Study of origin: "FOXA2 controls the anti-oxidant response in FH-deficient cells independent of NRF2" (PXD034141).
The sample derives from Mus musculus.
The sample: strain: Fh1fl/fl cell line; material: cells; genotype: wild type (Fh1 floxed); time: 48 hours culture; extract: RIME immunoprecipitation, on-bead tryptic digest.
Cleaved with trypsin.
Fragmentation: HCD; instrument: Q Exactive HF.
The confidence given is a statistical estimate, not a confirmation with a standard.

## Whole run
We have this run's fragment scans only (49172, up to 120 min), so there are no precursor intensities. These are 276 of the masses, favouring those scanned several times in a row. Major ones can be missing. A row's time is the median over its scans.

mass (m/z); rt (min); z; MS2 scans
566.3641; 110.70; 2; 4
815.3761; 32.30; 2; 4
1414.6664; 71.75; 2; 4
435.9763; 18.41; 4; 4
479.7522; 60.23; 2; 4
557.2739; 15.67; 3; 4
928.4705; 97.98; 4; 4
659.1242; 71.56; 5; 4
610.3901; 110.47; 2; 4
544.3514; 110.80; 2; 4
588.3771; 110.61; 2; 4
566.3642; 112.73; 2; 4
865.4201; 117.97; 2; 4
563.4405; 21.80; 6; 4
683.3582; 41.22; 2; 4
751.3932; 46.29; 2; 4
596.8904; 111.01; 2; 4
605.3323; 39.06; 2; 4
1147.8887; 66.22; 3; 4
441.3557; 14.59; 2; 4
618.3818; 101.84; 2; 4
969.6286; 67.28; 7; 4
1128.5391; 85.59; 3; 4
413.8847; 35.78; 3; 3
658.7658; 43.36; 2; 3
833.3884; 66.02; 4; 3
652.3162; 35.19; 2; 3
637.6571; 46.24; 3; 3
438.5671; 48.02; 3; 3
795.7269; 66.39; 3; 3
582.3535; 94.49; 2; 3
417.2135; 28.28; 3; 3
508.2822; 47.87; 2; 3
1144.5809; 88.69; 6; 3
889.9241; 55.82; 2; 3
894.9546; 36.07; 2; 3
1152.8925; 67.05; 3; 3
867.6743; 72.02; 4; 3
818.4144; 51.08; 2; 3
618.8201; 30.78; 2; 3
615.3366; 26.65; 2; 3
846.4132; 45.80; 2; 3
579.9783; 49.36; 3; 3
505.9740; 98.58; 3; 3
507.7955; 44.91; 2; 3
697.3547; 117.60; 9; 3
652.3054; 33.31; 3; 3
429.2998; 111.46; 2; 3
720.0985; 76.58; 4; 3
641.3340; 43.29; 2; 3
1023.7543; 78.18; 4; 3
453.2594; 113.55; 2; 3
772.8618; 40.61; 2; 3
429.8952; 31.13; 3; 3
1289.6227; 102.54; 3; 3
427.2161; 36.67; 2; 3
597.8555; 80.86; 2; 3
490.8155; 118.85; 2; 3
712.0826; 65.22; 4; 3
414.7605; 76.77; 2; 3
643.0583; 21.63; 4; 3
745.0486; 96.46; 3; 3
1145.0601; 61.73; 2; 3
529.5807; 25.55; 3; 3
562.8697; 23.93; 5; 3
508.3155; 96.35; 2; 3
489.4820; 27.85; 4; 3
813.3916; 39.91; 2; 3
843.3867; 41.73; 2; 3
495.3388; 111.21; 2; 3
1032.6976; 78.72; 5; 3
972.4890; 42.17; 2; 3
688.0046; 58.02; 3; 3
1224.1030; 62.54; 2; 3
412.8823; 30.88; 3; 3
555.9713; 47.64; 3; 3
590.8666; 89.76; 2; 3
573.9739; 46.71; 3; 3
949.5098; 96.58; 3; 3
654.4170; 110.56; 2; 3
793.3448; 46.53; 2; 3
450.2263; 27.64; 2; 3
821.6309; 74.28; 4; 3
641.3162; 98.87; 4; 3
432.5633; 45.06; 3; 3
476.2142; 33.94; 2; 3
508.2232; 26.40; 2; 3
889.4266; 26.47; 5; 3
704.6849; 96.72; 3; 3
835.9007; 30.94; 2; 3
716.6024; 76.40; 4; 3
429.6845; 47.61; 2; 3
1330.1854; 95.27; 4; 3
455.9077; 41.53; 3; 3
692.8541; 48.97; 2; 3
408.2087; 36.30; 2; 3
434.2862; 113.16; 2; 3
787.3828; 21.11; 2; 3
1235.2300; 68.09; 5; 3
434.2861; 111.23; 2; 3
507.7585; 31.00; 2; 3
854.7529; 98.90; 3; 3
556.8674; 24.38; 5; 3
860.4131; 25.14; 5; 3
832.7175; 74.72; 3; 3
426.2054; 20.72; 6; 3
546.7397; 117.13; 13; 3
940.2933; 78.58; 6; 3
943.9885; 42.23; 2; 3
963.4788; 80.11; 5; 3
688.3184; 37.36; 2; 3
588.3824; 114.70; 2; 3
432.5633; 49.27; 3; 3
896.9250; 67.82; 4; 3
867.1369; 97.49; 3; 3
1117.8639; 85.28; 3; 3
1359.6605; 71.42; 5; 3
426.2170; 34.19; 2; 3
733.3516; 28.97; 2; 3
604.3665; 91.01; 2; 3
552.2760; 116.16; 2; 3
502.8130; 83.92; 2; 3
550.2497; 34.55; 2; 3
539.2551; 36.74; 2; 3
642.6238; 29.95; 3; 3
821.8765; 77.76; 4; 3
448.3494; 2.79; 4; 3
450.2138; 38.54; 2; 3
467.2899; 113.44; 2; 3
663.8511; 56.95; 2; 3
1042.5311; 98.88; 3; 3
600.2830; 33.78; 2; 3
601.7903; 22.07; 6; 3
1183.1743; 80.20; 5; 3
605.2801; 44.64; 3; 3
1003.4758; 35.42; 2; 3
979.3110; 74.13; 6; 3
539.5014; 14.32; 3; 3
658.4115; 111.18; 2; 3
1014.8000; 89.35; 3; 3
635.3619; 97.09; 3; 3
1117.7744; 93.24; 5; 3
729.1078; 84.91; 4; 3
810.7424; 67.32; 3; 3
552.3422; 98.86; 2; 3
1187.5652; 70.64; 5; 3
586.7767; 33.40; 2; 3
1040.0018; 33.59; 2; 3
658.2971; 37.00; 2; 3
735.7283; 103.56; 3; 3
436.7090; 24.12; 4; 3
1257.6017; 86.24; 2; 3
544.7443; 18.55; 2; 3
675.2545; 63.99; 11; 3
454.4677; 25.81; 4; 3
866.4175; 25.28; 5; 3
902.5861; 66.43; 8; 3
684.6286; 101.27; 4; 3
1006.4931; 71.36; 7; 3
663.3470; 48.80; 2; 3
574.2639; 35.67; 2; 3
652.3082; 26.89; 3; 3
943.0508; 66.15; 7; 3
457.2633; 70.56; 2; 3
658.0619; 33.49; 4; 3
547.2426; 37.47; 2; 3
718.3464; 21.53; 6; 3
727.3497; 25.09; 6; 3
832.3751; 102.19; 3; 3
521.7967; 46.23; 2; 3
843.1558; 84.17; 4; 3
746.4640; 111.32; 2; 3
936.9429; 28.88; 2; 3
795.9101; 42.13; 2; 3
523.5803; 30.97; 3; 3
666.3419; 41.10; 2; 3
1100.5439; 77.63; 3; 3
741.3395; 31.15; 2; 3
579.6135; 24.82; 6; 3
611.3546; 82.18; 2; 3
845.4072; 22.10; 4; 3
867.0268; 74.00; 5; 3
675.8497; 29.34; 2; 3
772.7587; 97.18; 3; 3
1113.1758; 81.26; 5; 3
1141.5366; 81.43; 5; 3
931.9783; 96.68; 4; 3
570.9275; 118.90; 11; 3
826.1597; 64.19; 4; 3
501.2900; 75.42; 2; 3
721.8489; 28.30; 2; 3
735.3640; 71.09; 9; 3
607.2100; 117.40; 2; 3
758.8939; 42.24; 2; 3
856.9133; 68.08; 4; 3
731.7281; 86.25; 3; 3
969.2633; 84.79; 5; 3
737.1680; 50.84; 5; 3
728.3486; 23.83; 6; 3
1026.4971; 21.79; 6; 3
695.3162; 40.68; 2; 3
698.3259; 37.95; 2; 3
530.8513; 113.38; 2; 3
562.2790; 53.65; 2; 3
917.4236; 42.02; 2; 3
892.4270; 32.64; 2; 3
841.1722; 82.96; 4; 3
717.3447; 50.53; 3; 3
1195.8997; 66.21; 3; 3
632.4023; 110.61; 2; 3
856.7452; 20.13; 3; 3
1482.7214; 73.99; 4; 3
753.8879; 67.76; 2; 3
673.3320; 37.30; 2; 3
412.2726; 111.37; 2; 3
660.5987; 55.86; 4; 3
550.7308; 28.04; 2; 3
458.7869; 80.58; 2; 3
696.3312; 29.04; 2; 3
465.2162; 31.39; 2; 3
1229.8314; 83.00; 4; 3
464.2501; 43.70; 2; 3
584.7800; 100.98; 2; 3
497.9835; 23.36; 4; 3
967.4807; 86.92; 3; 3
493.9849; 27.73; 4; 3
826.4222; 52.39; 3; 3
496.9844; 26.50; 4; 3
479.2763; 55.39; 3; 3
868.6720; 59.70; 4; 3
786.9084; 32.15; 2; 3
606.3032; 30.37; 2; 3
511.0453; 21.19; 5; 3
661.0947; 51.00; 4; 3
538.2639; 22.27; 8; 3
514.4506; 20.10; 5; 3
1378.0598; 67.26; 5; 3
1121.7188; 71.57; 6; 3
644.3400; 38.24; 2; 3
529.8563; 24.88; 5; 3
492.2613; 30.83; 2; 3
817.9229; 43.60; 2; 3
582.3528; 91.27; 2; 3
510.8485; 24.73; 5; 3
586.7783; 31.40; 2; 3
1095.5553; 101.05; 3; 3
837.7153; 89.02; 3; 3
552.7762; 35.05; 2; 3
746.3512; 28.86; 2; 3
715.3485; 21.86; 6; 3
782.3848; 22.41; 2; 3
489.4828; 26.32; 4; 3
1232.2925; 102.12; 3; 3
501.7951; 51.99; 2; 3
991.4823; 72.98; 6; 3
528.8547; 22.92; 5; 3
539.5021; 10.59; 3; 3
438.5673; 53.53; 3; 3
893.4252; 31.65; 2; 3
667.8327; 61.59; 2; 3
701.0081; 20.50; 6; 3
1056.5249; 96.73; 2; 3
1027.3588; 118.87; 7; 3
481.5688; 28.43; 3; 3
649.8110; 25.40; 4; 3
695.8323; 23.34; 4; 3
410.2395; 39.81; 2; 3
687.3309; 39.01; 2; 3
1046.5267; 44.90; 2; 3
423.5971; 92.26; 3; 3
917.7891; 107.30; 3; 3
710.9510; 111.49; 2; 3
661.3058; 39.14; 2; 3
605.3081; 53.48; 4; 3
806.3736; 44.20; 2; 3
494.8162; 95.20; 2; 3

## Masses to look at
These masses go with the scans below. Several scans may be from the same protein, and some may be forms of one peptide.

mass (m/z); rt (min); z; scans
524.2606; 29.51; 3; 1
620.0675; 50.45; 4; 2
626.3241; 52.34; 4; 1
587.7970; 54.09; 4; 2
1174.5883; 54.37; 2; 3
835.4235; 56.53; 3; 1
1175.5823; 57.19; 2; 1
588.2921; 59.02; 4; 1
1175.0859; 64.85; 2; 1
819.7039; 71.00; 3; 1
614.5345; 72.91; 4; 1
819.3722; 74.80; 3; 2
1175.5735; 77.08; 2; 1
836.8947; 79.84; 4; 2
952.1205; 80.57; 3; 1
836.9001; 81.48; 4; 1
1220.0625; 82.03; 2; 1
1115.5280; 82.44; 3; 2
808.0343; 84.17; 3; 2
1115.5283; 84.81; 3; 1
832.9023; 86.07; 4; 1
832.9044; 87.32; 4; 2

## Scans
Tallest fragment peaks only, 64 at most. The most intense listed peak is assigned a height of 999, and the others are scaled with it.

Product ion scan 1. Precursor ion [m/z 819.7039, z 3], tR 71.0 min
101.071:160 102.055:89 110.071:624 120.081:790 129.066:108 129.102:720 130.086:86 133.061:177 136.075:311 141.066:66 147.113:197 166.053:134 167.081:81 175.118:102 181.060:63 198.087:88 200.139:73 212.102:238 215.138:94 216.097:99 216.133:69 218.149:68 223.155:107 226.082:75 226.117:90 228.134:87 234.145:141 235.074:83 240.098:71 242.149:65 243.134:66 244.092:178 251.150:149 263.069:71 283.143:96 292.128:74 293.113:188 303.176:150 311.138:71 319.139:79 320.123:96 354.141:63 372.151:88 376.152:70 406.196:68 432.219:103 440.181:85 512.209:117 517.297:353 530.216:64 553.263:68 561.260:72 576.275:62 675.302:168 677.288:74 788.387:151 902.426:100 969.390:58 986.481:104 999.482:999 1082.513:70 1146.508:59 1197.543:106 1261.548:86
Plausible peptides:
#1 DQQSAFYEILN[Deamidated]M[Oxidation]PNLNEEQR picked at isotope +1 (probable)
From: Immunoglobulin G-binding protein A (spa, P38507, Staphylococcus aureus), a common contaminant
Explained peaks:
101.071  Q immonium
102.055  E immonium
120.081  F immonium
136.075  Y immonium
175.118  y1
200.139  NL-CO internal
212.102  PN internal
215.138  EI-CO internal
216.097  a2
226.082  b2-H2O
228.134  NL internal
235.074  N[Deamidated]M[Oxidation]-CO internal
243.134  EI internal
244.092  b2
263.069  N[Deamidated]M[Oxidation] internal
283.143  FY-CO internal
293.113  YE internal
303.176  y2
311.138  FY internal
354.141  b3-H2O
372.151  b3
376.152  LN[Deamidated]M[Oxidation] internal
406.196  YEI internal
432.219  y3
440.181  FYE internal
512.209  b5-H2O
530.216  b5
553.263  FYEI internal
561.260  y4
675.302  y5
677.288  b6
788.387  y6
902.426  y7
969.390  b8
999.482  y8
1082.513  y9-CH4SO
1146.508  y9
1197.543  y10-CH4SO
1261.548  y10

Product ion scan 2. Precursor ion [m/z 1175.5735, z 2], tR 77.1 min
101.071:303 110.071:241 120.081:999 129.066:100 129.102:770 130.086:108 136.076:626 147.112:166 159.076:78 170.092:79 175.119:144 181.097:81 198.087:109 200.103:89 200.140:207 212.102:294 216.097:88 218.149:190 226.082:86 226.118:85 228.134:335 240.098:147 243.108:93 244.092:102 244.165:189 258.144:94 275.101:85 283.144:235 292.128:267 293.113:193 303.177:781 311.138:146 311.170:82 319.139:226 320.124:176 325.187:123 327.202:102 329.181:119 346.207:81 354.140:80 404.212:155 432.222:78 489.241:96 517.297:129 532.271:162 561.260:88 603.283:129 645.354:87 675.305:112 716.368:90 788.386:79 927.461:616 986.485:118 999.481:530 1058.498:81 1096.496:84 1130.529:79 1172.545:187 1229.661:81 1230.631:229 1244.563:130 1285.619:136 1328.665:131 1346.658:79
Plausible peptides:
#1 NGFIQ[Deamidated]SLKDDPSQSTNVLGEAK picked at isotope +1 (favoured)
#2 NGFIQ[Deamidated]SLKDDPSQSTN[Deamidated]VLGEAK (outside chance)
From: Immunoglobulin G-binding protein A (spa, P38507, Staphylococcus aureus), a common contaminant, if the peptide is right
Explained peaks (best match):
101.071  Q immonium
120.081  F immonium
129.102  y1-H2O
130.086  y1-NH3
147.112  y1
200.140  y2-H2O
218.149  y2
319.139  b3
327.202  NVL internal
329.181  y3-H2O
404.212  y4
432.222  b4
517.297  y5
561.260  b5
986.485  b9-H2O
1230.631  y12

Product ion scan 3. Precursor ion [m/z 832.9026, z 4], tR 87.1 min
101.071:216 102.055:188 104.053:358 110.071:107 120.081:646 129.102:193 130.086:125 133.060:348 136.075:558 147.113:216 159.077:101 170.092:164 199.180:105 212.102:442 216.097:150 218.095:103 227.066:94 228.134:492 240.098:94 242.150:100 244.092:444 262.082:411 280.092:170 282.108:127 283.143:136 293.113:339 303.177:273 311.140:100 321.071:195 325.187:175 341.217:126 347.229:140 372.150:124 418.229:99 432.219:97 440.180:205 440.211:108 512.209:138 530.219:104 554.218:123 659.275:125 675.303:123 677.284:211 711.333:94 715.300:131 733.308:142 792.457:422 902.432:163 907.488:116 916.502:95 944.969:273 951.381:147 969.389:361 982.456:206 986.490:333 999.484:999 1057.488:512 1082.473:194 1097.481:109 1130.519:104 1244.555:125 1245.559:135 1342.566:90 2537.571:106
Plausible peptides:
#1 DQQSAFYEILNMPN[Deamidated]LNEEQRN[Deamidated]GFIQSLK (outside chance)
#2 DQQSAFYEILNMPNLN[Deamidated]EEQRN[Deamidated]GFIQSLK (outside chance)
#3 DQQSAFYEILNMPNLNEEQ[Deamidated]RN[Deamidated]GFIQSLK (outside chance)
#4 DQQSAFYEILNMPNLNEEQRN[Deamidated]GFIQSLK picked at isotope +1 (outside chance)
From: Immunoglobulin G-binding protein A (spa, P38507, Staphylococcus aureus), a common contaminant, if the peptide is right
Explained peaks (best match):
101.071  Q immonium
102.055  E immonium
104.053  M immonium
120.081  F immonium
129.102  y1-H2O
130.086  y1-NH3
136.075  Y immonium
147.113  y1
216.097  a2
227.066  b2-NH3
244.092  b2
341.217  ILN internal
347.229  y3
372.150  b3
440.180  FYE internal
440.211  PN[Deamidated]LN internal
512.209  b5-H2O
530.219  b5
659.275  b6-H2O
677.284  b6
792.457  y7
907.488  y8
944.969  y16 2+
951.381  b8-H2O
969.389  b8
986.490  y25 3+
1082.473  b9

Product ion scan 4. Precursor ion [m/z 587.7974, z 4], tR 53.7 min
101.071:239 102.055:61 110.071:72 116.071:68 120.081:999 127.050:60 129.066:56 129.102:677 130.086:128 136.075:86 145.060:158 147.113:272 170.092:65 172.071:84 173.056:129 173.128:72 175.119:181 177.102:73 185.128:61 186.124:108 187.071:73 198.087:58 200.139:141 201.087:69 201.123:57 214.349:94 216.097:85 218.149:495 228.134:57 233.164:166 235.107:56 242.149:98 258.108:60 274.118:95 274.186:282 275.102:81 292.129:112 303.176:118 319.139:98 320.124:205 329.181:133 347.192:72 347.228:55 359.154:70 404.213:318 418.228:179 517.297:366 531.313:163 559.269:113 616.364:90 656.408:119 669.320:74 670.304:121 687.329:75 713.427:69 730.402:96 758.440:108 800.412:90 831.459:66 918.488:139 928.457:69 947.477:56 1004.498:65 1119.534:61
Plausible peptides:
#1 NGFIQSLKDDPSQSTNVLGEAK (secure)
From: Immunoglobulin G-binding protein A (spa, P38507, Staphylococcus aureus), a common contaminant
Explained peaks:
101.071  Q immonium
102.055  E immonium
120.081  F immonium
129.102  y1-H2O
130.086  y1-NH3
147.113  y1
172.071  b2
200.139  y2-H2O
201.123  y2-NH3
218.149  y2
258.108  GEA internal
319.139  b3
329.181  y3-H2O
347.192  y3
359.154  KDD internal
404.213  y4
517.297  y5
616.364  y6
730.402  y7
831.459  y8
918.488  y9

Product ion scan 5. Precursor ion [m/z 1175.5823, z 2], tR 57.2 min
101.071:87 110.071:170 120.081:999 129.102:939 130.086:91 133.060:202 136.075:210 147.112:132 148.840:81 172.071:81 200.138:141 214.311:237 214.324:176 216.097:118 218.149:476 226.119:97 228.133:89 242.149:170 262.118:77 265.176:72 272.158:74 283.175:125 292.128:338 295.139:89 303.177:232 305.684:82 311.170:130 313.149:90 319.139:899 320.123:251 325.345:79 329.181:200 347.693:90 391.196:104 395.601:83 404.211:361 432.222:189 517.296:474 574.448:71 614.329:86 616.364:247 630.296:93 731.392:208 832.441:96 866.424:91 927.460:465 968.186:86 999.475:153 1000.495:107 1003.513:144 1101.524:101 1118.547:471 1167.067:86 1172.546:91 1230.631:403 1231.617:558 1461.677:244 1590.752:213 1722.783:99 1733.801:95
Plausible peptides:
#1 NGFIQSLKDDPSQSTN[Deamidated]VLGEAK picked at isotope +1 (probable)
From: Immunoglobulin G-binding protein A (spa, P38507, Staphylococcus aureus), a common contaminant
Explained peaks:
101.071  Q immonium
120.081  F immonium
129.102  y1-H2O
130.086  y1-NH3
147.112  y1
172.071  b2
200.138  y2-H2O
216.097  QS internal
218.149  y2
242.149  IQ internal
295.139  PSQ-H2O internal
313.149  PSQ internal
319.139  b3
329.181  y3-H2O
404.211  y4
432.222  b4
517.296  y5
616.364  y6
731.392  y7
832.441  y8
1003.513  b9
1101.524  b10-NH3
1118.547  b10
1231.617  y12
1461.677  y14
1733.801  b16

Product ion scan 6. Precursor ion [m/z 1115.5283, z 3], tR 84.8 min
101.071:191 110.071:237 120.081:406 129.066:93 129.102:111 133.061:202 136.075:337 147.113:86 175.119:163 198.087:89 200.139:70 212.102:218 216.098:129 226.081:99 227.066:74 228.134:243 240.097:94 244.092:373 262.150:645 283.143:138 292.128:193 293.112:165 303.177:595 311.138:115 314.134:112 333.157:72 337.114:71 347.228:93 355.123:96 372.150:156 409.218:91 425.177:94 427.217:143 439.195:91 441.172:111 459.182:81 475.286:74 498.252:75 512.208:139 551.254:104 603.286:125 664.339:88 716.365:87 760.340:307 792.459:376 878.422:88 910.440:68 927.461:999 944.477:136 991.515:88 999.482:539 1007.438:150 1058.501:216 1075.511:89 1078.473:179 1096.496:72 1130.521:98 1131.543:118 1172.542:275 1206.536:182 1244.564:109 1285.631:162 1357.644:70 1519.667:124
Plausible peptides:
#1 DQQSAFYEILN[Deamidated]M[Oxidation]PNLNEEQRN[Deamidated]GFIQSLK (favoured)
#2 DQQSAFYEILNM[Oxidation]PNLNEEQRN[Deamidated]GFIQSLK picked at isotope +1 (outside chance)
A deamidated peptide is hard to tell from a heavier isotope of the unmodified one.
From: Immunoglobulin G-binding protein A (spa, P38507, Staphylococcus aureus), a common contaminant, if the peptide is right
Explained peaks (best match):
101.071  Q immonium
120.081  F immonium
129.102  y1-H2O
136.075  Y immonium
147.113  y1
216.098  a2
226.081  b2-H2O
227.066  b2-NH3
244.092  b2
347.228  y3
355.123  b3-NH3
372.150  b3
441.172  b4-H2O
459.182  b4
475.286  y4
512.208  b5-H2O
716.365  y12-H2O 2+
792.459  y7
944.477  y16 2+
1075.511  y18 2+

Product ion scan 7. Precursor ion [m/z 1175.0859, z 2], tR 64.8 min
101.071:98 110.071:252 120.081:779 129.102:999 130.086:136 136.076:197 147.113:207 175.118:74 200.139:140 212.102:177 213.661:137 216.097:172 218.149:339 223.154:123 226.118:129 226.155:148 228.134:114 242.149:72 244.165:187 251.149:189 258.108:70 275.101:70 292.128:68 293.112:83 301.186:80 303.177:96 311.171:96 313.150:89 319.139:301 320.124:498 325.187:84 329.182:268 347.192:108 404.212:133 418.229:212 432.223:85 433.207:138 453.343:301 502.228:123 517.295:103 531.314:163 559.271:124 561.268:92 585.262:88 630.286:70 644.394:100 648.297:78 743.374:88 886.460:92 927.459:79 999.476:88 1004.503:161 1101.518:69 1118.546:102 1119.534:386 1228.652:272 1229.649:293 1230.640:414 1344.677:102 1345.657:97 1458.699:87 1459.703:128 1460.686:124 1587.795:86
Compared with scan 4, the neutral mass is about 1.00 Da heavier. Shared peaks include that scan's y1, y2, y3, y4 and y5.
Plausible peptides:
#1 N[Deamidated]GFIQSLKDDPSQSTNVLGEAK (secure)
From: Immunoglobulin G-binding protein A (spa, P38507, Staphylococcus aureus), a common contaminant
Explained peaks:
101.071  Q immonium
120.081  F immonium
129.102  y1-H2O
130.086  y1-NH3
147.113  y1
200.139  y2-H2O
218.149  y2
258.108  GEA internal
292.128  a3
313.150  PSQ internal
320.124  b3
329.182  y3-H2O
347.192  y3
404.212  y4
433.207  b4
517.295  y5
561.268  b5
630.286  b6-H2O
648.297  b6
743.374  b7-H2O
1004.503  b9
1101.518  b10-H2O
1119.534  b10
1230.640  y12
1345.657  y13
1460.686  y14

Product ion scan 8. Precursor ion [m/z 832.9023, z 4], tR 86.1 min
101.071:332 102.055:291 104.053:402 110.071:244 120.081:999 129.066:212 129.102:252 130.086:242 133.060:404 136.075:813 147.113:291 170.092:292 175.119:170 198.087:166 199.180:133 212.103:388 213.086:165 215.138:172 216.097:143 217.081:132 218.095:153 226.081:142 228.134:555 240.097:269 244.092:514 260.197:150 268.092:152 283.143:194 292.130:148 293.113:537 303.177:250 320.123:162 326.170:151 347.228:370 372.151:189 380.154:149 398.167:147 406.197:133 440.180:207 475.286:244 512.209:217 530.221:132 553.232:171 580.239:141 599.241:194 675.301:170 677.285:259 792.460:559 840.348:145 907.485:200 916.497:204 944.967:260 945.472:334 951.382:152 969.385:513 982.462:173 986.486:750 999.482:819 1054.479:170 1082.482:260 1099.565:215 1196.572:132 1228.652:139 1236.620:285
Plausible peptides:
#1 DQQSAFYEILNMPN[Deamidated]LNEEQRN[Deamidated]GFIQSLK (outside chance)
#2 DQQSAFYEILNMPNLN[Deamidated]EEQRN[Deamidated]GFIQSLK (outside chance)
#3 DQQSAFYEILNMPNLNEEQRN[Deamidated]GFIQSLK picked at isotope +1 (outside chance)
#4 DQQSAFYEILNMPNLNEEQ[Deamidated]RN[Deamidated]GFIQSLK (outside chance)
From: Immunoglobulin G-binding protein A (spa, P38507, Staphylococcus aureus), a common contaminant, if the peptide is right
Explained peaks (best match):
101.071  Q immonium
102.055  E immonium
104.053  M immonium
120.081  F immonium
129.102  y1-H2O
130.086  y1-NH3
136.075  Y immonium
147.113  y1
213.086  PN[Deamidated] internal
216.097  a2
226.081  b2-H2O
228.134  LN internal
244.092  b2
260.197  y2
293.113  YE internal
320.123  N[Deamidated]GF internal
326.170  PN[Deamidated]L internal
347.228  y3
372.151  b3
406.197  YEI internal
440.180  FYE internal
475.286  y4
512.209  b5-H2O
530.221  b5
677.285  b6
792.460  y7
840.348  b7
907.485  y8
944.967  y16 2+
945.472  y16 2+ iso1
951.382  b8-H2O
969.385  b8
986.486  y25 3+
1054.479  a9
1082.482  b9
1236.620  y21-NH3 2+

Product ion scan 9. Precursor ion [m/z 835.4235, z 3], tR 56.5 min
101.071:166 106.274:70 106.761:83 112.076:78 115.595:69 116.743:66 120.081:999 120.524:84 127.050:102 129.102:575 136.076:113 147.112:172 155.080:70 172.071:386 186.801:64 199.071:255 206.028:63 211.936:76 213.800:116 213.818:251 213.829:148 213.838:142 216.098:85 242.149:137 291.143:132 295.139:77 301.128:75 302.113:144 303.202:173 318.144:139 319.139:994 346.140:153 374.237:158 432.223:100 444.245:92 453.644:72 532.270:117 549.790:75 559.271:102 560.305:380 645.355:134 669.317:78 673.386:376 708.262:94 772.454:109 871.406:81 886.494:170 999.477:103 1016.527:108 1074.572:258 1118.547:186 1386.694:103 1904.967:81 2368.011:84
Relative to scan 4, the neutral mass is about 156.09 Da heavier. The peaks in common include scan 4's b2, b3 and y1. Shifted by that mass: scan 4's y2 to 374.237 (y3 here), y4 to 560.305 (y5 here), y5 to 673.386 (y6 here), y6 to 772.454 (y7 here), y7 to 886.494 (y8 here).
Plausible peptides:
#1 NGFIQSLKDDPSQSTNVLGEAK[Formyl]K (probable)
From: Immunoglobulin G-binding protein A (spa, P38507, Staphylococcus aureus), a common contaminant
Explained peaks:
101.071  Q immonium
120.081  F immonium
129.102  y1-H2O
147.112  y1
172.071  b2
216.098  QS internal
242.149  IQ internal
291.143  a3
301.128  b3-H2O
302.113  b3-NH3
303.202  y2
319.139  b3
374.237  y3
432.223  b4
444.245  SLKD internal
560.305  y5
673.386  y6
772.454  y7
886.494  y8
1074.572  y10
1118.547  b10

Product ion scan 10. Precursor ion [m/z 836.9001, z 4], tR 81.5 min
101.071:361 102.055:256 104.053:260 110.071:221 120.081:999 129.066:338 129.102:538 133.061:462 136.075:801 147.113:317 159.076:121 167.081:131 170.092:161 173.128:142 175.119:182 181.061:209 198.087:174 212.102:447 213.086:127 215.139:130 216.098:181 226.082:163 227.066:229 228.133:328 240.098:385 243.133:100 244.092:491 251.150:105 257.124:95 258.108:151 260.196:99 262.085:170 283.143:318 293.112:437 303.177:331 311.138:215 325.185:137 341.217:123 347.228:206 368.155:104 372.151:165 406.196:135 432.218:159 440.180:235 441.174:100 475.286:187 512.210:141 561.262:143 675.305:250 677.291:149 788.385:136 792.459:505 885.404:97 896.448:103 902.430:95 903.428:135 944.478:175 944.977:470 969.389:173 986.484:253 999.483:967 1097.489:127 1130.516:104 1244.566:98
Plausible peptides:
#1 DQQSAFYEILNM[Oxidation]PN[Deamidated]LNEEQRN[Deamidated]GFIQSLK (outside chance)
#2 DQQSAFYEILNM[Oxidation]PNLN[Deamidated]EEQRN[Deamidated]GFIQSLK (outside chance)
#3 DQQSAFYEILNM[Oxidation]PNLNEEQ[Deamidated]RN[Deamidated]GFIQSLK (outside chance)
The doubt is over which residue is modified.
From: Immunoglobulin G-binding protein A (spa, P38507, Staphylococcus aureus), a common contaminant, if the peptide is right
Explained peaks (best match):
101.071  Q immonium
102.055  E immonium
104.053  M immonium
120.081  F immonium
129.102  y1-H2O
136.075  Y immonium
147.113  y1
216.098  a2
226.082  b2-H2O
227.066  b2-NH3
244.092  b2
260.196  y2
341.217  ILN internal
347.228  y3
372.151  b3
406.196  YEI internal
440.180  FYE internal
441.174  b4-H2O
475.286  y4
512.210  b5-H2O
677.291  b6
792.459  y7
896.448  y15 2+
944.977  y16 2+
969.389  b8

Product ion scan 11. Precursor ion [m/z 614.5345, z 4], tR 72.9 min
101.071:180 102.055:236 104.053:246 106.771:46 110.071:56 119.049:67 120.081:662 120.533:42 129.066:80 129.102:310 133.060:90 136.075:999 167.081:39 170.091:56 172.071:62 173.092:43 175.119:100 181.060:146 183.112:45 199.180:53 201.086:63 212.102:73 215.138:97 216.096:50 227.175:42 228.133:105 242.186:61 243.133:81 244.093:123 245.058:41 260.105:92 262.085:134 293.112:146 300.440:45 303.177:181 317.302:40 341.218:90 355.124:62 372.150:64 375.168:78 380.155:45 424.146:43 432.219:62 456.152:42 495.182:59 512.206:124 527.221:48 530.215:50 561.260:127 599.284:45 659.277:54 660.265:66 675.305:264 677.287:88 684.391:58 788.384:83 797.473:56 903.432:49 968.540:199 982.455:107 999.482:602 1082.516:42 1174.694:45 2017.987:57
Plausible peptides:
#1 DQQSAFYEILNM[Oxidation]PNLNEEQR (secure)
From: Immunoglobulin G-binding protein A (spa, P38507, Staphylococcus aureus), a common contaminant
Explained peaks:
101.071  Q immonium
102.055  E immonium
104.053  M immonium
120.081  F immonium
136.075  Y immonium
175.119  y1
199.180  IL-CO internal
212.102  PN internal
215.138  EI-CO internal
216.096  a2
227.175  IL internal
228.133  LN internal
243.133  EI internal
244.093  b2
262.085  NM[Oxidation] internal
293.112  YE internal
303.177  y2
341.218  ILN internal
355.124  b3-NH3
372.150  b3
375.168  LNM[Oxidation] internal
432.219  y3
512.206  b5-H2O
530.215  b5
561.260  y4
659.277  b6-H2O
660.265  b6-NH3
675.305  y5
677.287  b6
788.384  y6
982.455  y8-NH3
999.482  y8
1082.516  y9-CH4SO

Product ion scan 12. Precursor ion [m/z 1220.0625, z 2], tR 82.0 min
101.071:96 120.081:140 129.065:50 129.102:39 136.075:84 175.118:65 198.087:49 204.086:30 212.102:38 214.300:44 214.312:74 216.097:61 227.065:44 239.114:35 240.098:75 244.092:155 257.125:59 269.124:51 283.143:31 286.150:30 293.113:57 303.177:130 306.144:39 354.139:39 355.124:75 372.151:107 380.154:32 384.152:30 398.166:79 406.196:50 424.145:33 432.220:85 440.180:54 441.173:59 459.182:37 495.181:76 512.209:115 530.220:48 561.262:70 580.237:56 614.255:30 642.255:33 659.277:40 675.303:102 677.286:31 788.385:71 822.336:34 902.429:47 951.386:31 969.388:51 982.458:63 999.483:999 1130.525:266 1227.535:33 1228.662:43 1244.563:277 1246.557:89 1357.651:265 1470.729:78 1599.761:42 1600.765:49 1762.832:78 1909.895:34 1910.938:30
Compared with scan 11, this peptide measures about 16.00 Da lighter. Recurring here: that scan's b6, y1, y2, y3, y4, y5, y6 and y8.
Plausible peptides:
#1 DQQSAFYEILNMPNLNEEQR (secure)
From: Immunoglobulin G-binding protein A (spa, P38507, Staphylococcus aureus), a common contaminant
Explained peaks:
101.071  Q immonium
120.081  F immonium
136.075  Y immonium
175.118  y1
212.102  PN internal
216.097  a2
227.065  b2-NH3
244.092  b2
257.125  QQ internal
286.150  y2-NH3
293.113  YE internal
303.177  y2
306.144  SAF internal
354.139  b3-H2O
355.124  b3-NH3
372.151  b3
406.196  YEI internal
432.220  y3
440.180  FYE internal
441.173  b4-H2O
459.182  b4
512.209  b5-H2O
530.220  b5
561.262  y4
659.277  b6-H2O
675.303  y5
677.286  b6
788.385  y6
822.336  b7-H2O
902.429  y7
951.386  b8-H2O
969.388  b8
982.458  y8-NH3
999.483  y8
1130.525  y9
1227.535  y10-NH3
1244.563  y10
1357.651  y11
1470.729  y12
1599.761  y13
1600.765  y13 iso1
1762.832  y14
1909.895  y15

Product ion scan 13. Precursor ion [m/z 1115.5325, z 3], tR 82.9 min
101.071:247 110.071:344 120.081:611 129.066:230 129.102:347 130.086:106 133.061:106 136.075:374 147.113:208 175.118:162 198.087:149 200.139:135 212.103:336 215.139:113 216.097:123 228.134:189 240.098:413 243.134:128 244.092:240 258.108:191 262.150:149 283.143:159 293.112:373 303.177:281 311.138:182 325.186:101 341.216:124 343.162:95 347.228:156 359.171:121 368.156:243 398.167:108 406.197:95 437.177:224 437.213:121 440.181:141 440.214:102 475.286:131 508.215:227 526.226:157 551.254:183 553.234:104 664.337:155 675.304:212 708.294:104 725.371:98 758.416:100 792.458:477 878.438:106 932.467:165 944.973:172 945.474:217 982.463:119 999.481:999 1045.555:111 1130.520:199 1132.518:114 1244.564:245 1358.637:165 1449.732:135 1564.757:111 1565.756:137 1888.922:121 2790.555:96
Compared with scan 11, the neutral mass is about 889.47 Da heavier. Recurring here: scan 11's b2. Shifted by that mass: scan 11's y5 to 1564.757 (y13 here), y8 to 1888.922 (y16 here).
Plausible peptides:
#1 DQQSAFYEILNM[Oxidation]PNLN[Deamidated]EEQRN[Deamidated]GFIQSLK (probable)
From: Immunoglobulin G-binding protein A (spa, P38507, Staphylococcus aureus), a common contaminant
Explained peaks:
101.071  Q immonium
120.081  F immonium
129.102  y1-H2O
130.086  y1-NH3
136.075  Y immonium
147.113  y1
216.097  a2
244.092  b2
325.186  PNL internal
341.216  ILN internal
343.162  NLN[Deamidated] internal
347.228  y3
406.197  YEI internal
440.181  FYE internal
440.214  PNLN[Deamidated] internal
475.286  y4
725.371  y12 2+
792.458  y7
944.973  y16 2+
945.474  y16 2+ iso1
1449.732  y12
1564.757  y13
1565.756  y13 iso1
1888.922  y16

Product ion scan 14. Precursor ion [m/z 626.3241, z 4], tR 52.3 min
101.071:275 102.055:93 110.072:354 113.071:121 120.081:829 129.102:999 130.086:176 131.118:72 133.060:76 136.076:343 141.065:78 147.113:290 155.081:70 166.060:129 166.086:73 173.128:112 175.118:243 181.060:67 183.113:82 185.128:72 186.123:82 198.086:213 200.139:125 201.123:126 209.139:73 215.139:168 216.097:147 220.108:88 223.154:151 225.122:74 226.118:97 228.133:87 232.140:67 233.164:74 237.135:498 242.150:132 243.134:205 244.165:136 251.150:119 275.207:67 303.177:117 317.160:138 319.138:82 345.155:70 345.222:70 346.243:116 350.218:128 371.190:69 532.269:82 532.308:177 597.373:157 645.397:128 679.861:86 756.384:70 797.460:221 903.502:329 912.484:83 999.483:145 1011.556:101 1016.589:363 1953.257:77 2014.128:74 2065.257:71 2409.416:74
Plausible peptides:
#1 [Delta:H(2)C(2)]-NGFIQSLKDDPSQSTNVLGEAKK (outside chance)
From: Immunoglobulin G-binding protein A (spa, P38507, Staphylococcus aureus), a common contaminant, if the peptide is right
Explained peaks:
101.071  Q immonium
102.055  E immonium
113.071  a1
120.081  F immonium
129.102  y1-H2O
130.086  y1-NH3
141.065  b1
147.113  y1
181.060  b2-NH3
198.086  b2
275.207  y2
317.160  a3
345.155  b3
346.243  y3
371.190  LGEA internal
532.308  y5
645.397  y6
679.861  y13 2+

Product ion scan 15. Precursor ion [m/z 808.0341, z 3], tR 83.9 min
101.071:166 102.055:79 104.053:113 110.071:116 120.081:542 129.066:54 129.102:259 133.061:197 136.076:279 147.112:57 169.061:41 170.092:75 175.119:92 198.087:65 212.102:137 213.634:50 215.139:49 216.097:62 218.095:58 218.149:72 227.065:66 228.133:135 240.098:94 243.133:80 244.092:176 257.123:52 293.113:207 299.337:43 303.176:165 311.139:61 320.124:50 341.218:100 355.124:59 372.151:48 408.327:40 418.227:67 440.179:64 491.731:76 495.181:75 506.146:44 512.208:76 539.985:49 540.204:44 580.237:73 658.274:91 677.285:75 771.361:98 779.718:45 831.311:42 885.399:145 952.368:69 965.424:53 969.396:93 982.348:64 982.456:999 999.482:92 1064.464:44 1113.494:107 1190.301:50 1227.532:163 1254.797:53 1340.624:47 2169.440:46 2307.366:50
Compared with scan 12, the neutral mass is about 17.03 Da lighter. The peaks in common include that scan's b2, b3, b6, b8, y1 and y2. Moved by the same mass: scan 12's y5 to 658.274, y6 to 771.361, y7 to 885.399, y8 to 982.456, y9 to 1113.494.
Plausible peptides:
#1 DQQSAFYEILNMPNLN[Ammonia-loss]EEQR (favoured)
From: Immunoglobulin G-binding protein A (spa, P38507, Staphylococcus aureus), a common contaminant, if the peptide is right
Explained peaks:
101.071  Q immonium
102.055  E immonium
104.053  M immonium
120.081  F immonium
136.076  Y immonium
175.119  y1
212.102  PN internal
215.139  EI-CO internal
216.097  a2
227.065  b2-NH3
228.133  LN internal
243.133  EI internal
244.092  b2
257.123  QQ internal
293.113  YE internal
303.176  y2
311.139  FY internal
341.218  ILN internal
355.124  b3-NH3
372.151  b3
440.179  FYE internal
491.731  y8 2+
512.208  b5-H2O
658.274  y5
677.285  b6
771.361  y6
885.399  y7
952.368  b8-NH3
965.424  y8-NH3
969.396  b8
982.456  y8
1064.464  b9-H2O
1113.494  y9
1227.532  y10
1340.624  y11

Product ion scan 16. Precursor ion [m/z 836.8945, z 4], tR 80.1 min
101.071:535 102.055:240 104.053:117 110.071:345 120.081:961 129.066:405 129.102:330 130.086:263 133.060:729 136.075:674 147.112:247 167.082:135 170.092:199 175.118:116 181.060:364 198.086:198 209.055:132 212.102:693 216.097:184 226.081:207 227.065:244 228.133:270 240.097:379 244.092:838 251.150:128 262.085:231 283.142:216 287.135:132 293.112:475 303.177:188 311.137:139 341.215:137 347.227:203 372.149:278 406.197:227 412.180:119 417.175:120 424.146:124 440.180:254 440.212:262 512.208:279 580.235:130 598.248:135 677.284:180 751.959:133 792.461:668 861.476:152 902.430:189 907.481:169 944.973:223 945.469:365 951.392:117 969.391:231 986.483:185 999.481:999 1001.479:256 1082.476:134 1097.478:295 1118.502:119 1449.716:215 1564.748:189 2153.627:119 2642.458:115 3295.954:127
The same neutral mass as scan 13, in a different charge state, but 3 min earlier. The peaks in common include that scan's b2, y1, y3, y7, y12, y13 and y16 2+.
Plausible peptides:
#1 DQQSAFYEILNM[Oxidation]PNLN[Deamidated]EEQRN[Deamidated]GFIQSLK (favoured)
#2 DQQSAFYEILNM[Oxidation]PN[Deamidated]LNEEQRN[Deamidated]GFIQSLK (outside chance)
#3 DQQSAFYEILNM[Oxidation]PNLNEEQ[Deamidated]RN[Deamidated]GFIQSLK (outside chance)
The doubt is over which residue is modified.
From: Immunoglobulin G-binding protein A (spa, P38507, Staphylococcus aureus), a common contaminant
Explained peaks (best match):
101.071  Q immonium
102.055  E immonium
104.053  M immonium
120.081  F immonium
129.102  y1-H2O
130.086  y1-NH3
136.075  Y immonium
147.112  y1
216.097  a2
226.081  b2-H2O
227.065  b2-NH3
244.092  b2
287.135  QSA internal
341.215  ILN internal
347.227  y3
372.149  b3
406.197  YEI internal
440.180  FYE internal
440.212  PNLN[Deamidated] internal
512.208  b5-H2O
677.284  b6
792.461  y7
907.481  y8
944.973  y16 2+
945.469  y16 2+ iso1
951.392  b8-H2O
969.391  b8
1082.476  b9
1449.716  y12
1564.748  y13

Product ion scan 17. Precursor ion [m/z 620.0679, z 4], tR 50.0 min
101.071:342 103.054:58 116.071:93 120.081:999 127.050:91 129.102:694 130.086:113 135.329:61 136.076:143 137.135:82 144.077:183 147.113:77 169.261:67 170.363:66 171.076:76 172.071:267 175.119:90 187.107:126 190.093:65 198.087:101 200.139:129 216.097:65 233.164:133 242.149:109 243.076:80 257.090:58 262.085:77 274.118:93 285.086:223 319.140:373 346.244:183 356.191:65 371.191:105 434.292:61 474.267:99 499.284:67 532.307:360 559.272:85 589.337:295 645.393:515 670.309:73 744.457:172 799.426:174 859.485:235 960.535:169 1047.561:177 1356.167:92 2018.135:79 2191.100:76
Relative to scan 7, the neutral mass is about 128.09 Da heavier. The peaks in common include scan 7's y1. Shifted by that mass: scan 7's y2 to 346.244 (y3 here), y4 to 532.307 (y5 here), y5 to 645.393 (y6 here).
Plausible peptides:
#1 NGFIQSLKDDPSQSTN[Deamidated]VLGEAKK (probable)
From: Immunoglobulin G-binding protein A (spa, P38507, Staphylococcus aureus), a common contaminant
Explained peaks:
101.071  Q immonium
120.081  F immonium
129.102  y1-H2O
130.086  y1-NH3
144.077  a2
147.113  y1
172.071  b2
198.087  QS-H2O internal
200.139  AK internal
216.097  QS internal
242.149  IQ internal
319.140  b3
346.244  y3
371.191  LGEA internal
532.307  y5
645.393  y6
744.457  y7
859.485  y8
960.535  y9
1047.561  y10

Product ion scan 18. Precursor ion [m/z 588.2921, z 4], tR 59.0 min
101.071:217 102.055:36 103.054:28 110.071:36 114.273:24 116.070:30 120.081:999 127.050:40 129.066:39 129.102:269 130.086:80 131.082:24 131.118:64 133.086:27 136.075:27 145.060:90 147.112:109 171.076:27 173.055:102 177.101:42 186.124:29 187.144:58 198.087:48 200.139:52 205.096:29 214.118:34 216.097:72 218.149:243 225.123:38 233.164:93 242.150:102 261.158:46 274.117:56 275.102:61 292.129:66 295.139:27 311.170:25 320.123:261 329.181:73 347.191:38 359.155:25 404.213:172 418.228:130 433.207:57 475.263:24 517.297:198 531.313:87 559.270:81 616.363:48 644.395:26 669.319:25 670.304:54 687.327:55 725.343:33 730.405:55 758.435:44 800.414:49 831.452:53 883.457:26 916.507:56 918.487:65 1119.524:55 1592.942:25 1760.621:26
Plausible peptides:
#1 N[Deamidated]GFIQSLKDDPSQSTNVLGEAK picked at isotope +1 (favoured)
#2 N[Deamidated]GFIQSLKDDPSQ[Deamidated]STNVLGEAK (outside chance)
A deamidated peptide is hard to tell from a heavier isotope of the unmodified one.
From: Immunoglobulin G-binding protein A (spa, P38507, Staphylococcus aureus), a common contaminant
Explained peaks (best match):
101.071  Q immonium
102.055  E immonium
120.081  F immonium
129.102  y1-H2O
130.086  y1-NH3
145.060  a2
147.112  y1
173.055  b2
177.101  GF-CO internal
186.124  NV-CO internal
198.087  QS-H2O internal
200.139  y2-H2O
205.096  GF internal
214.118  NV internal
216.097  QS internal
218.149  y2
233.164  FI-CO internal
242.150  IQ internal
261.158  FI internal
292.129  a3
320.123  b3
329.181  y3-H2O
347.191  y3
359.155  KDD internal
404.213  y4
433.207  b4
517.297  y5
616.363  y6
730.405  y7
831.452  y8
918.487  y9
1119.524  b10

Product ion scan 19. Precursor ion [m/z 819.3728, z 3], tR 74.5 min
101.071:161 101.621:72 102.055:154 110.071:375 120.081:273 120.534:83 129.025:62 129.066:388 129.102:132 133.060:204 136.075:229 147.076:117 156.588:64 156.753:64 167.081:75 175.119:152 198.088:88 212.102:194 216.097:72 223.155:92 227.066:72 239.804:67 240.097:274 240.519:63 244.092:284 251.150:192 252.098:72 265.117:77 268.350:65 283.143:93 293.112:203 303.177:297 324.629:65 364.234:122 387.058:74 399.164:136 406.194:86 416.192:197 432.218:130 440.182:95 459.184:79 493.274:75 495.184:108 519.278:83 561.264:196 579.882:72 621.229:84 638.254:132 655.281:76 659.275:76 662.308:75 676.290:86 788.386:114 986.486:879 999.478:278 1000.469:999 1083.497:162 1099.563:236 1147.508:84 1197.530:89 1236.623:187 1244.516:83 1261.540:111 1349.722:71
Compared with scan 11, the neutral mass is about 0.99 Da heavier. Recurring here: that scan's b2, y1, y2, y3 and y4. Moved by the same mass: scan 11's y5 to 676.290, y8 to 1000.469.
Plausible peptides:
#1 DQQSAFYEILNM[Oxidation]PNLN[Deamidated]EEQR (uncertain)
#2 DQQSAFYEILNM[Oxidation]PN[Deamidated]LNEEQR (outside chance)
The doubt is over which residue is modified.
From: Immunoglobulin G-binding protein A (spa, P38507, Staphylococcus aureus), a common contaminant
Explained peaks (best match):
101.071  Q immonium
102.055  E immonium
120.081  F immonium
136.075  Y immonium
175.119  y1
216.097  a2
227.066  b2-NH3
244.092  b2
303.177  y2
406.194  YEI internal
432.218  y3
440.182  FYE internal
459.184  b4
519.278  YEIL internal
561.264  y4
659.275  b6-H2O
676.290  y5
999.478  y16 2+
1000.469  y8
1147.508  y9
1244.516  y10-NH3
1261.540  y10

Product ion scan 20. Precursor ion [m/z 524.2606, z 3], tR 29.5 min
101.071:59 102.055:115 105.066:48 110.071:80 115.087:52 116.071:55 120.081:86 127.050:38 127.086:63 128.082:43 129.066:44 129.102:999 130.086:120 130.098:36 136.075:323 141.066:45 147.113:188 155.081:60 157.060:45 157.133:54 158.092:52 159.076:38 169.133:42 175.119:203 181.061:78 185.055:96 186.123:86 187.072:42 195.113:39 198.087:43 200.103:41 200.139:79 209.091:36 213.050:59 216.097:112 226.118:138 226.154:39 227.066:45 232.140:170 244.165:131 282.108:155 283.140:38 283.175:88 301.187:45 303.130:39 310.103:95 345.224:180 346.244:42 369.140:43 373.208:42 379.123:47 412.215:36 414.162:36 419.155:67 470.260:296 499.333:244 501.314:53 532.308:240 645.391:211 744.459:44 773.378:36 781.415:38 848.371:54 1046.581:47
Plausible peptides:
#1 D[Dehydrated]DPSQSTNVLGEAKK (uncertain)
#2 DD[Dehydrated]PSQSTNVLGEAKK (uncertain)
The doubt is over which residue is modified.
From: Immunoglobulin G-binding protein A (spa, P38507, Staphylococcus aureus), a common contaminant
Explained peaks (best match):
101.071  Q immonium
102.055  E immonium
129.102  y1-H2O
130.086  y1-NH3
147.113  y1
185.055  a2
213.050  b2
282.108  a3
303.130  SQS internal
310.103  b3
346.244  y3
379.123  b4-H2O
532.308  y5
645.391  y6
744.459  y7
1046.581  y10

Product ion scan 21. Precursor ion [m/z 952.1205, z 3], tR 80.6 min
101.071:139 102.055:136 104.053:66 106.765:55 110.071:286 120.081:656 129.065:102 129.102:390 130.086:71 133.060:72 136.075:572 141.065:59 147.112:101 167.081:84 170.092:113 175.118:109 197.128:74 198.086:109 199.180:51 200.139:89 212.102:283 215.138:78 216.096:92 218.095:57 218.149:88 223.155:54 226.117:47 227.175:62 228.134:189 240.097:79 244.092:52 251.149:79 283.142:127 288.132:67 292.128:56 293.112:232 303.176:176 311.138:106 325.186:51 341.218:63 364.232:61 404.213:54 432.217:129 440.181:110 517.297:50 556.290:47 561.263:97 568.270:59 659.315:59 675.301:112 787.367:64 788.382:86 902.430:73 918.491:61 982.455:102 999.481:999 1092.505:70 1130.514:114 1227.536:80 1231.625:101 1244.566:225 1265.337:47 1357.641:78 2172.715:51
Against scan 12, the neutral mass is about 415.23 Da heavier. The peaks in common include that scan's y4, y5, y6, y7, y8, y9, y10 and y11. Moved by the same mass: scan 12's b2 to 659.315 (b5 here), b3 to 787.367 (b6 here), b6 to 1092.505 (b9 here).
Plausible peptides:
#1 [Delta:H(2)C(2)]-FNKDQQSAFYEILNMPNLNEEQR (probable)
From: Immunoglobulin G-binding protein A (spa, P38507, Staphylococcus aureus), a common contaminant
Explained peaks:
101.071  Q immonium
102.055  E immonium
104.053  M immonium
120.081  F immonium
136.075  Y immonium
175.118  y1
198.086  QS-H2O internal
199.180  IL-CO internal
200.139  LN-CO internal
212.102  PN internal
216.096  QS internal
227.175  IL internal
228.134  LN internal
244.092  DQ internal
283.142  FY-CO internal
288.132  b2
293.112  YE internal
303.176  y2
311.138  FY internal
325.186  PNL internal
341.218  ILN internal
432.217  y3
440.181  FYE internal
561.263  y4
568.270  PNLNE internal
659.315  b5
675.301  y5
787.367  b6
788.382  y6
902.430  y7
982.455  y8-NH3
999.481  y8
1092.505  b9
1130.514  y9
1227.536  y10-NH3
1244.566  y10
1357.641  y11

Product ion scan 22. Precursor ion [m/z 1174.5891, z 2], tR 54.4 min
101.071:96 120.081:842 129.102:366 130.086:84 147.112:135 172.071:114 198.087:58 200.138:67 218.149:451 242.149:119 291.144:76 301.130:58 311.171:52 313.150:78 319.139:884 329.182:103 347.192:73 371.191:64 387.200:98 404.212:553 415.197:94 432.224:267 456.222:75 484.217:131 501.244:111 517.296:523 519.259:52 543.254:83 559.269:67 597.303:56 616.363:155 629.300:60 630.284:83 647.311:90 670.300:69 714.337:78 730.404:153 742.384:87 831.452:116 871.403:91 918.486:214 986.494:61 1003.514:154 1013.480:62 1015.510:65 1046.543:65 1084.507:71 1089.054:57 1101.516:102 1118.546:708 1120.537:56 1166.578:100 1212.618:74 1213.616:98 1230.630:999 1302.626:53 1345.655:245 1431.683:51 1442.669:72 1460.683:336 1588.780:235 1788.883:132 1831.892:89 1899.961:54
Same neutral mass as scan 4, in a different charge state. The peaks in common include that scan's y2, y3, y4, y5, y6, y7, y8 and y9.
Plausible peptides:
#1 NGFIQSLKDDPSQSTNVLGEAK (secure)
From: Immunoglobulin G-binding protein A (spa, P38507, Staphylococcus aureus), a common contaminant
Explained peaks:
101.071  Q immonium
120.081  F immonium
129.102  y1-H2O
130.086  y1-NH3
147.112  y1
172.071  b2
200.138  y2-H2O
218.149  y2
242.149  IQ internal
291.144  a3
301.130  b3-H2O
313.150  PSQ internal
319.139  b3
329.182  y3-H2O
347.192  y3
371.191  LGEA internal
404.212  y4
415.197  b4-NH3
432.224  b4
517.296  y5
543.254  b5-NH3
616.363  y6
629.300  b6-H2O
630.284  b6-NH3
647.311  b6
730.404  y7
742.384  b7-H2O
831.452  y8
918.486  y9
986.494  b9-NH3
1003.514  b9
1046.543  y10
1089.054  y20 2+
1118.546  b10
1212.618  y12-H2O
1213.616  y12-H2O iso1
1230.630  y12
1302.626  b12
1345.655  y13
1442.669  y14-H2O
1460.683  y14
1588.780  y15
1788.883  y17
1831.892  b17

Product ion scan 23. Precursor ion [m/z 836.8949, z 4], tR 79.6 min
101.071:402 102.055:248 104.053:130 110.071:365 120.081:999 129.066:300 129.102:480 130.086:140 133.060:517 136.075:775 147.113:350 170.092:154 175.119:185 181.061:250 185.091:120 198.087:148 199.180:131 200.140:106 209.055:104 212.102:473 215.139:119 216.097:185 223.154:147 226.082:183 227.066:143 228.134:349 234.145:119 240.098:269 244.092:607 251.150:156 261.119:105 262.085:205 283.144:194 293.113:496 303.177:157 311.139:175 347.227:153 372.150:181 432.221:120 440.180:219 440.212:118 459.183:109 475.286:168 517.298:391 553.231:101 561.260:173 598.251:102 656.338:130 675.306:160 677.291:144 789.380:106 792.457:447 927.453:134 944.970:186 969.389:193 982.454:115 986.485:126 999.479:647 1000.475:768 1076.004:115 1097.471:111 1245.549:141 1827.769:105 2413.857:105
Plausible peptides:
#1 DQQSAFYEILNM[Oxidation]PN[Deamidated]LNEEQRN[Deamidated]GFIQSLK (outside chance)
#2 DQQSAFYEILNM[Oxidation]PNLN[Deamidated]EEQRN[Deamidated]GFIQSLK (outside chance)
#3 DQQSAFYEILNM[Oxidation]PNLNEEQ[Deamidated]RN[Deamidated]GFIQSLK (outside chance)
The doubt is over which residue is modified.
From: Immunoglobulin G-binding protein A (spa, P38507, Staphylococcus aureus), a common contaminant, if the peptide is right
Explained peaks (best match):
101.071  Q immonium
102.055  E immonium
104.053  M immonium
120.081  F immonium
129.102  y1-H2O
130.086  y1-NH3
136.075  Y immonium
147.113  y1
216.097  a2
226.082  b2-H2O
227.066  b2-NH3
244.092  b2
347.227  y3
372.150  b3
440.180  FYE internal
440.212  PN[Deamidated]LN internal
459.183  b4
475.286  y4
677.291  b6
792.457  y7
944.970  y16 2+
969.389  b8

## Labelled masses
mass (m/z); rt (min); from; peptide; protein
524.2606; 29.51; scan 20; D[Dehydrated]DPSQSTNVLGEAKK (site uncertain); spa of Staphylococcus aureus, a contaminant
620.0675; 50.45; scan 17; NGFIQSLKDDPSQSTN[Deamidated]VLGEAKK; spa of Staphylococcus aureus, a contaminant
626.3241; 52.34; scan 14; [Delta:H(2)C(2)]-NGFIQSLKDDPSQSTNVLGEAKK (only a guess); spa of Staphylococcus aureus, a contaminant, if the peptide is right
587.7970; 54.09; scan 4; NGFIQSLKDDPSQSTNVLGEAK; spa of Staphylococcus aureus, a contaminant
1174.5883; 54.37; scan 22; NGFIQSLKDDPSQSTNVLGEAK; spa of Staphylococcus aureus, a contaminant
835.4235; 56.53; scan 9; NGFIQSLKDDPSQSTNVLGEAK[Formyl]K; spa of Staphylococcus aureus, a contaminant
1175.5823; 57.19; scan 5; NGFIQSLKDDPSQSTN[Deamidated]VLGEAK picked at isotope +1; spa of Staphylococcus aureus, a contaminant
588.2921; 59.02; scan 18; N[Deamidated]GFIQSLKDDPSQSTNVLGEAK picked at isotope +1 (uncertain); spa of Staphylococcus aureus, a contaminant
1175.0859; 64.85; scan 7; N[Deamidated]GFIQSLKDDPSQSTNVLGEAK; spa of Staphylococcus aureus, a contaminant
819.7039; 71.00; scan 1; DQQSAFYEILN[Deamidated]M[Oxidation]PNLNEEQR picked at isotope +1; spa of Staphylococcus aureus, a contaminant
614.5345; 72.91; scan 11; DQQSAFYEILNM[Oxidation]PNLNEEQR; spa of Staphylococcus aureus, a contaminant
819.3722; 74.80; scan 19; DQQSAFYEILNM[Oxidation]PNLN[Deamidated]EEQR (site uncertain); spa of Staphylococcus aureus, a contaminant
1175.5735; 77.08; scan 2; NGFIQ[Deamidated]SLKDDPSQSTNVLGEAK picked at isotope +1 (uncertain); spa of Staphylococcus aureus, a contaminant, if the peptide is right
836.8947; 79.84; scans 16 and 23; DQQSAFYEILNM[Oxidation]PNLN[Deamidated]EEQRN[Deamidated]GFIQSLK (site uncertain); spa of Staphylococcus aureus, a contaminant
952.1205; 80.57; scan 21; [Delta:H(2)C(2)]-FNKDQQSAFYEILNMPNLNEEQR; spa of Staphylococcus aureus, a contaminant
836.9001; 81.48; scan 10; DQQSAFYEILNM[Oxidation]PN[Deamidated]LNEEQRN[Deamidated]GFIQSLK (only a guess); spa of Staphylococcus aureus, a contaminant, if the peptide is right
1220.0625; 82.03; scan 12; DQQSAFYEILNMPNLNEEQR; spa of Staphylococcus aureus, a contaminant
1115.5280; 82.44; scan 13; DQQSAFYEILNM[Oxidation]PNLN[Deamidated]EEQRN[Deamidated]GFIQSLK; spa of Staphylococcus aureus, a contaminant
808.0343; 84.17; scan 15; DQQSAFYEILNMPNLN[Ammonia-loss]EEQR (uncertain); spa of Staphylococcus aureus, a contaminant, if the peptide is right
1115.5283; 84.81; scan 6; DQQSAFYEILN[Deamidated]M[Oxidation]PNLNEEQRN[Deamidated]GFIQSLK (uncertain); spa of Staphylococcus aureus, a contaminant, if the peptide is right
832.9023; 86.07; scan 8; DQQSAFYEILNMPN[Deamidated]LNEEQRN[Deamidated]GFIQSLK (only a guess); spa of Staphylococcus aureus, a contaminant, if the peptide is right
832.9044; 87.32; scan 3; DQQSAFYEILNMPN[Deamidated]LNEEQRN[Deamidated]GFIQSLK (only a guess); spa of Staphylococcus aureus, a contaminant, if the peptide is right

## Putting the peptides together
- Scans 1, 4, 5, 7, 9, 11, 12, 13, 16, 17, 18, 19, 20, 21 and 22: 6 peptides of Immunoglobulin G-binding protein A (spa, P38507, Staphylococcus aureus), a common contaminant. These scans cover residues 100-145 of its 508 residues. Scans 2, 3, 6, 8, 10, 14, 15 and 23 may belong here too.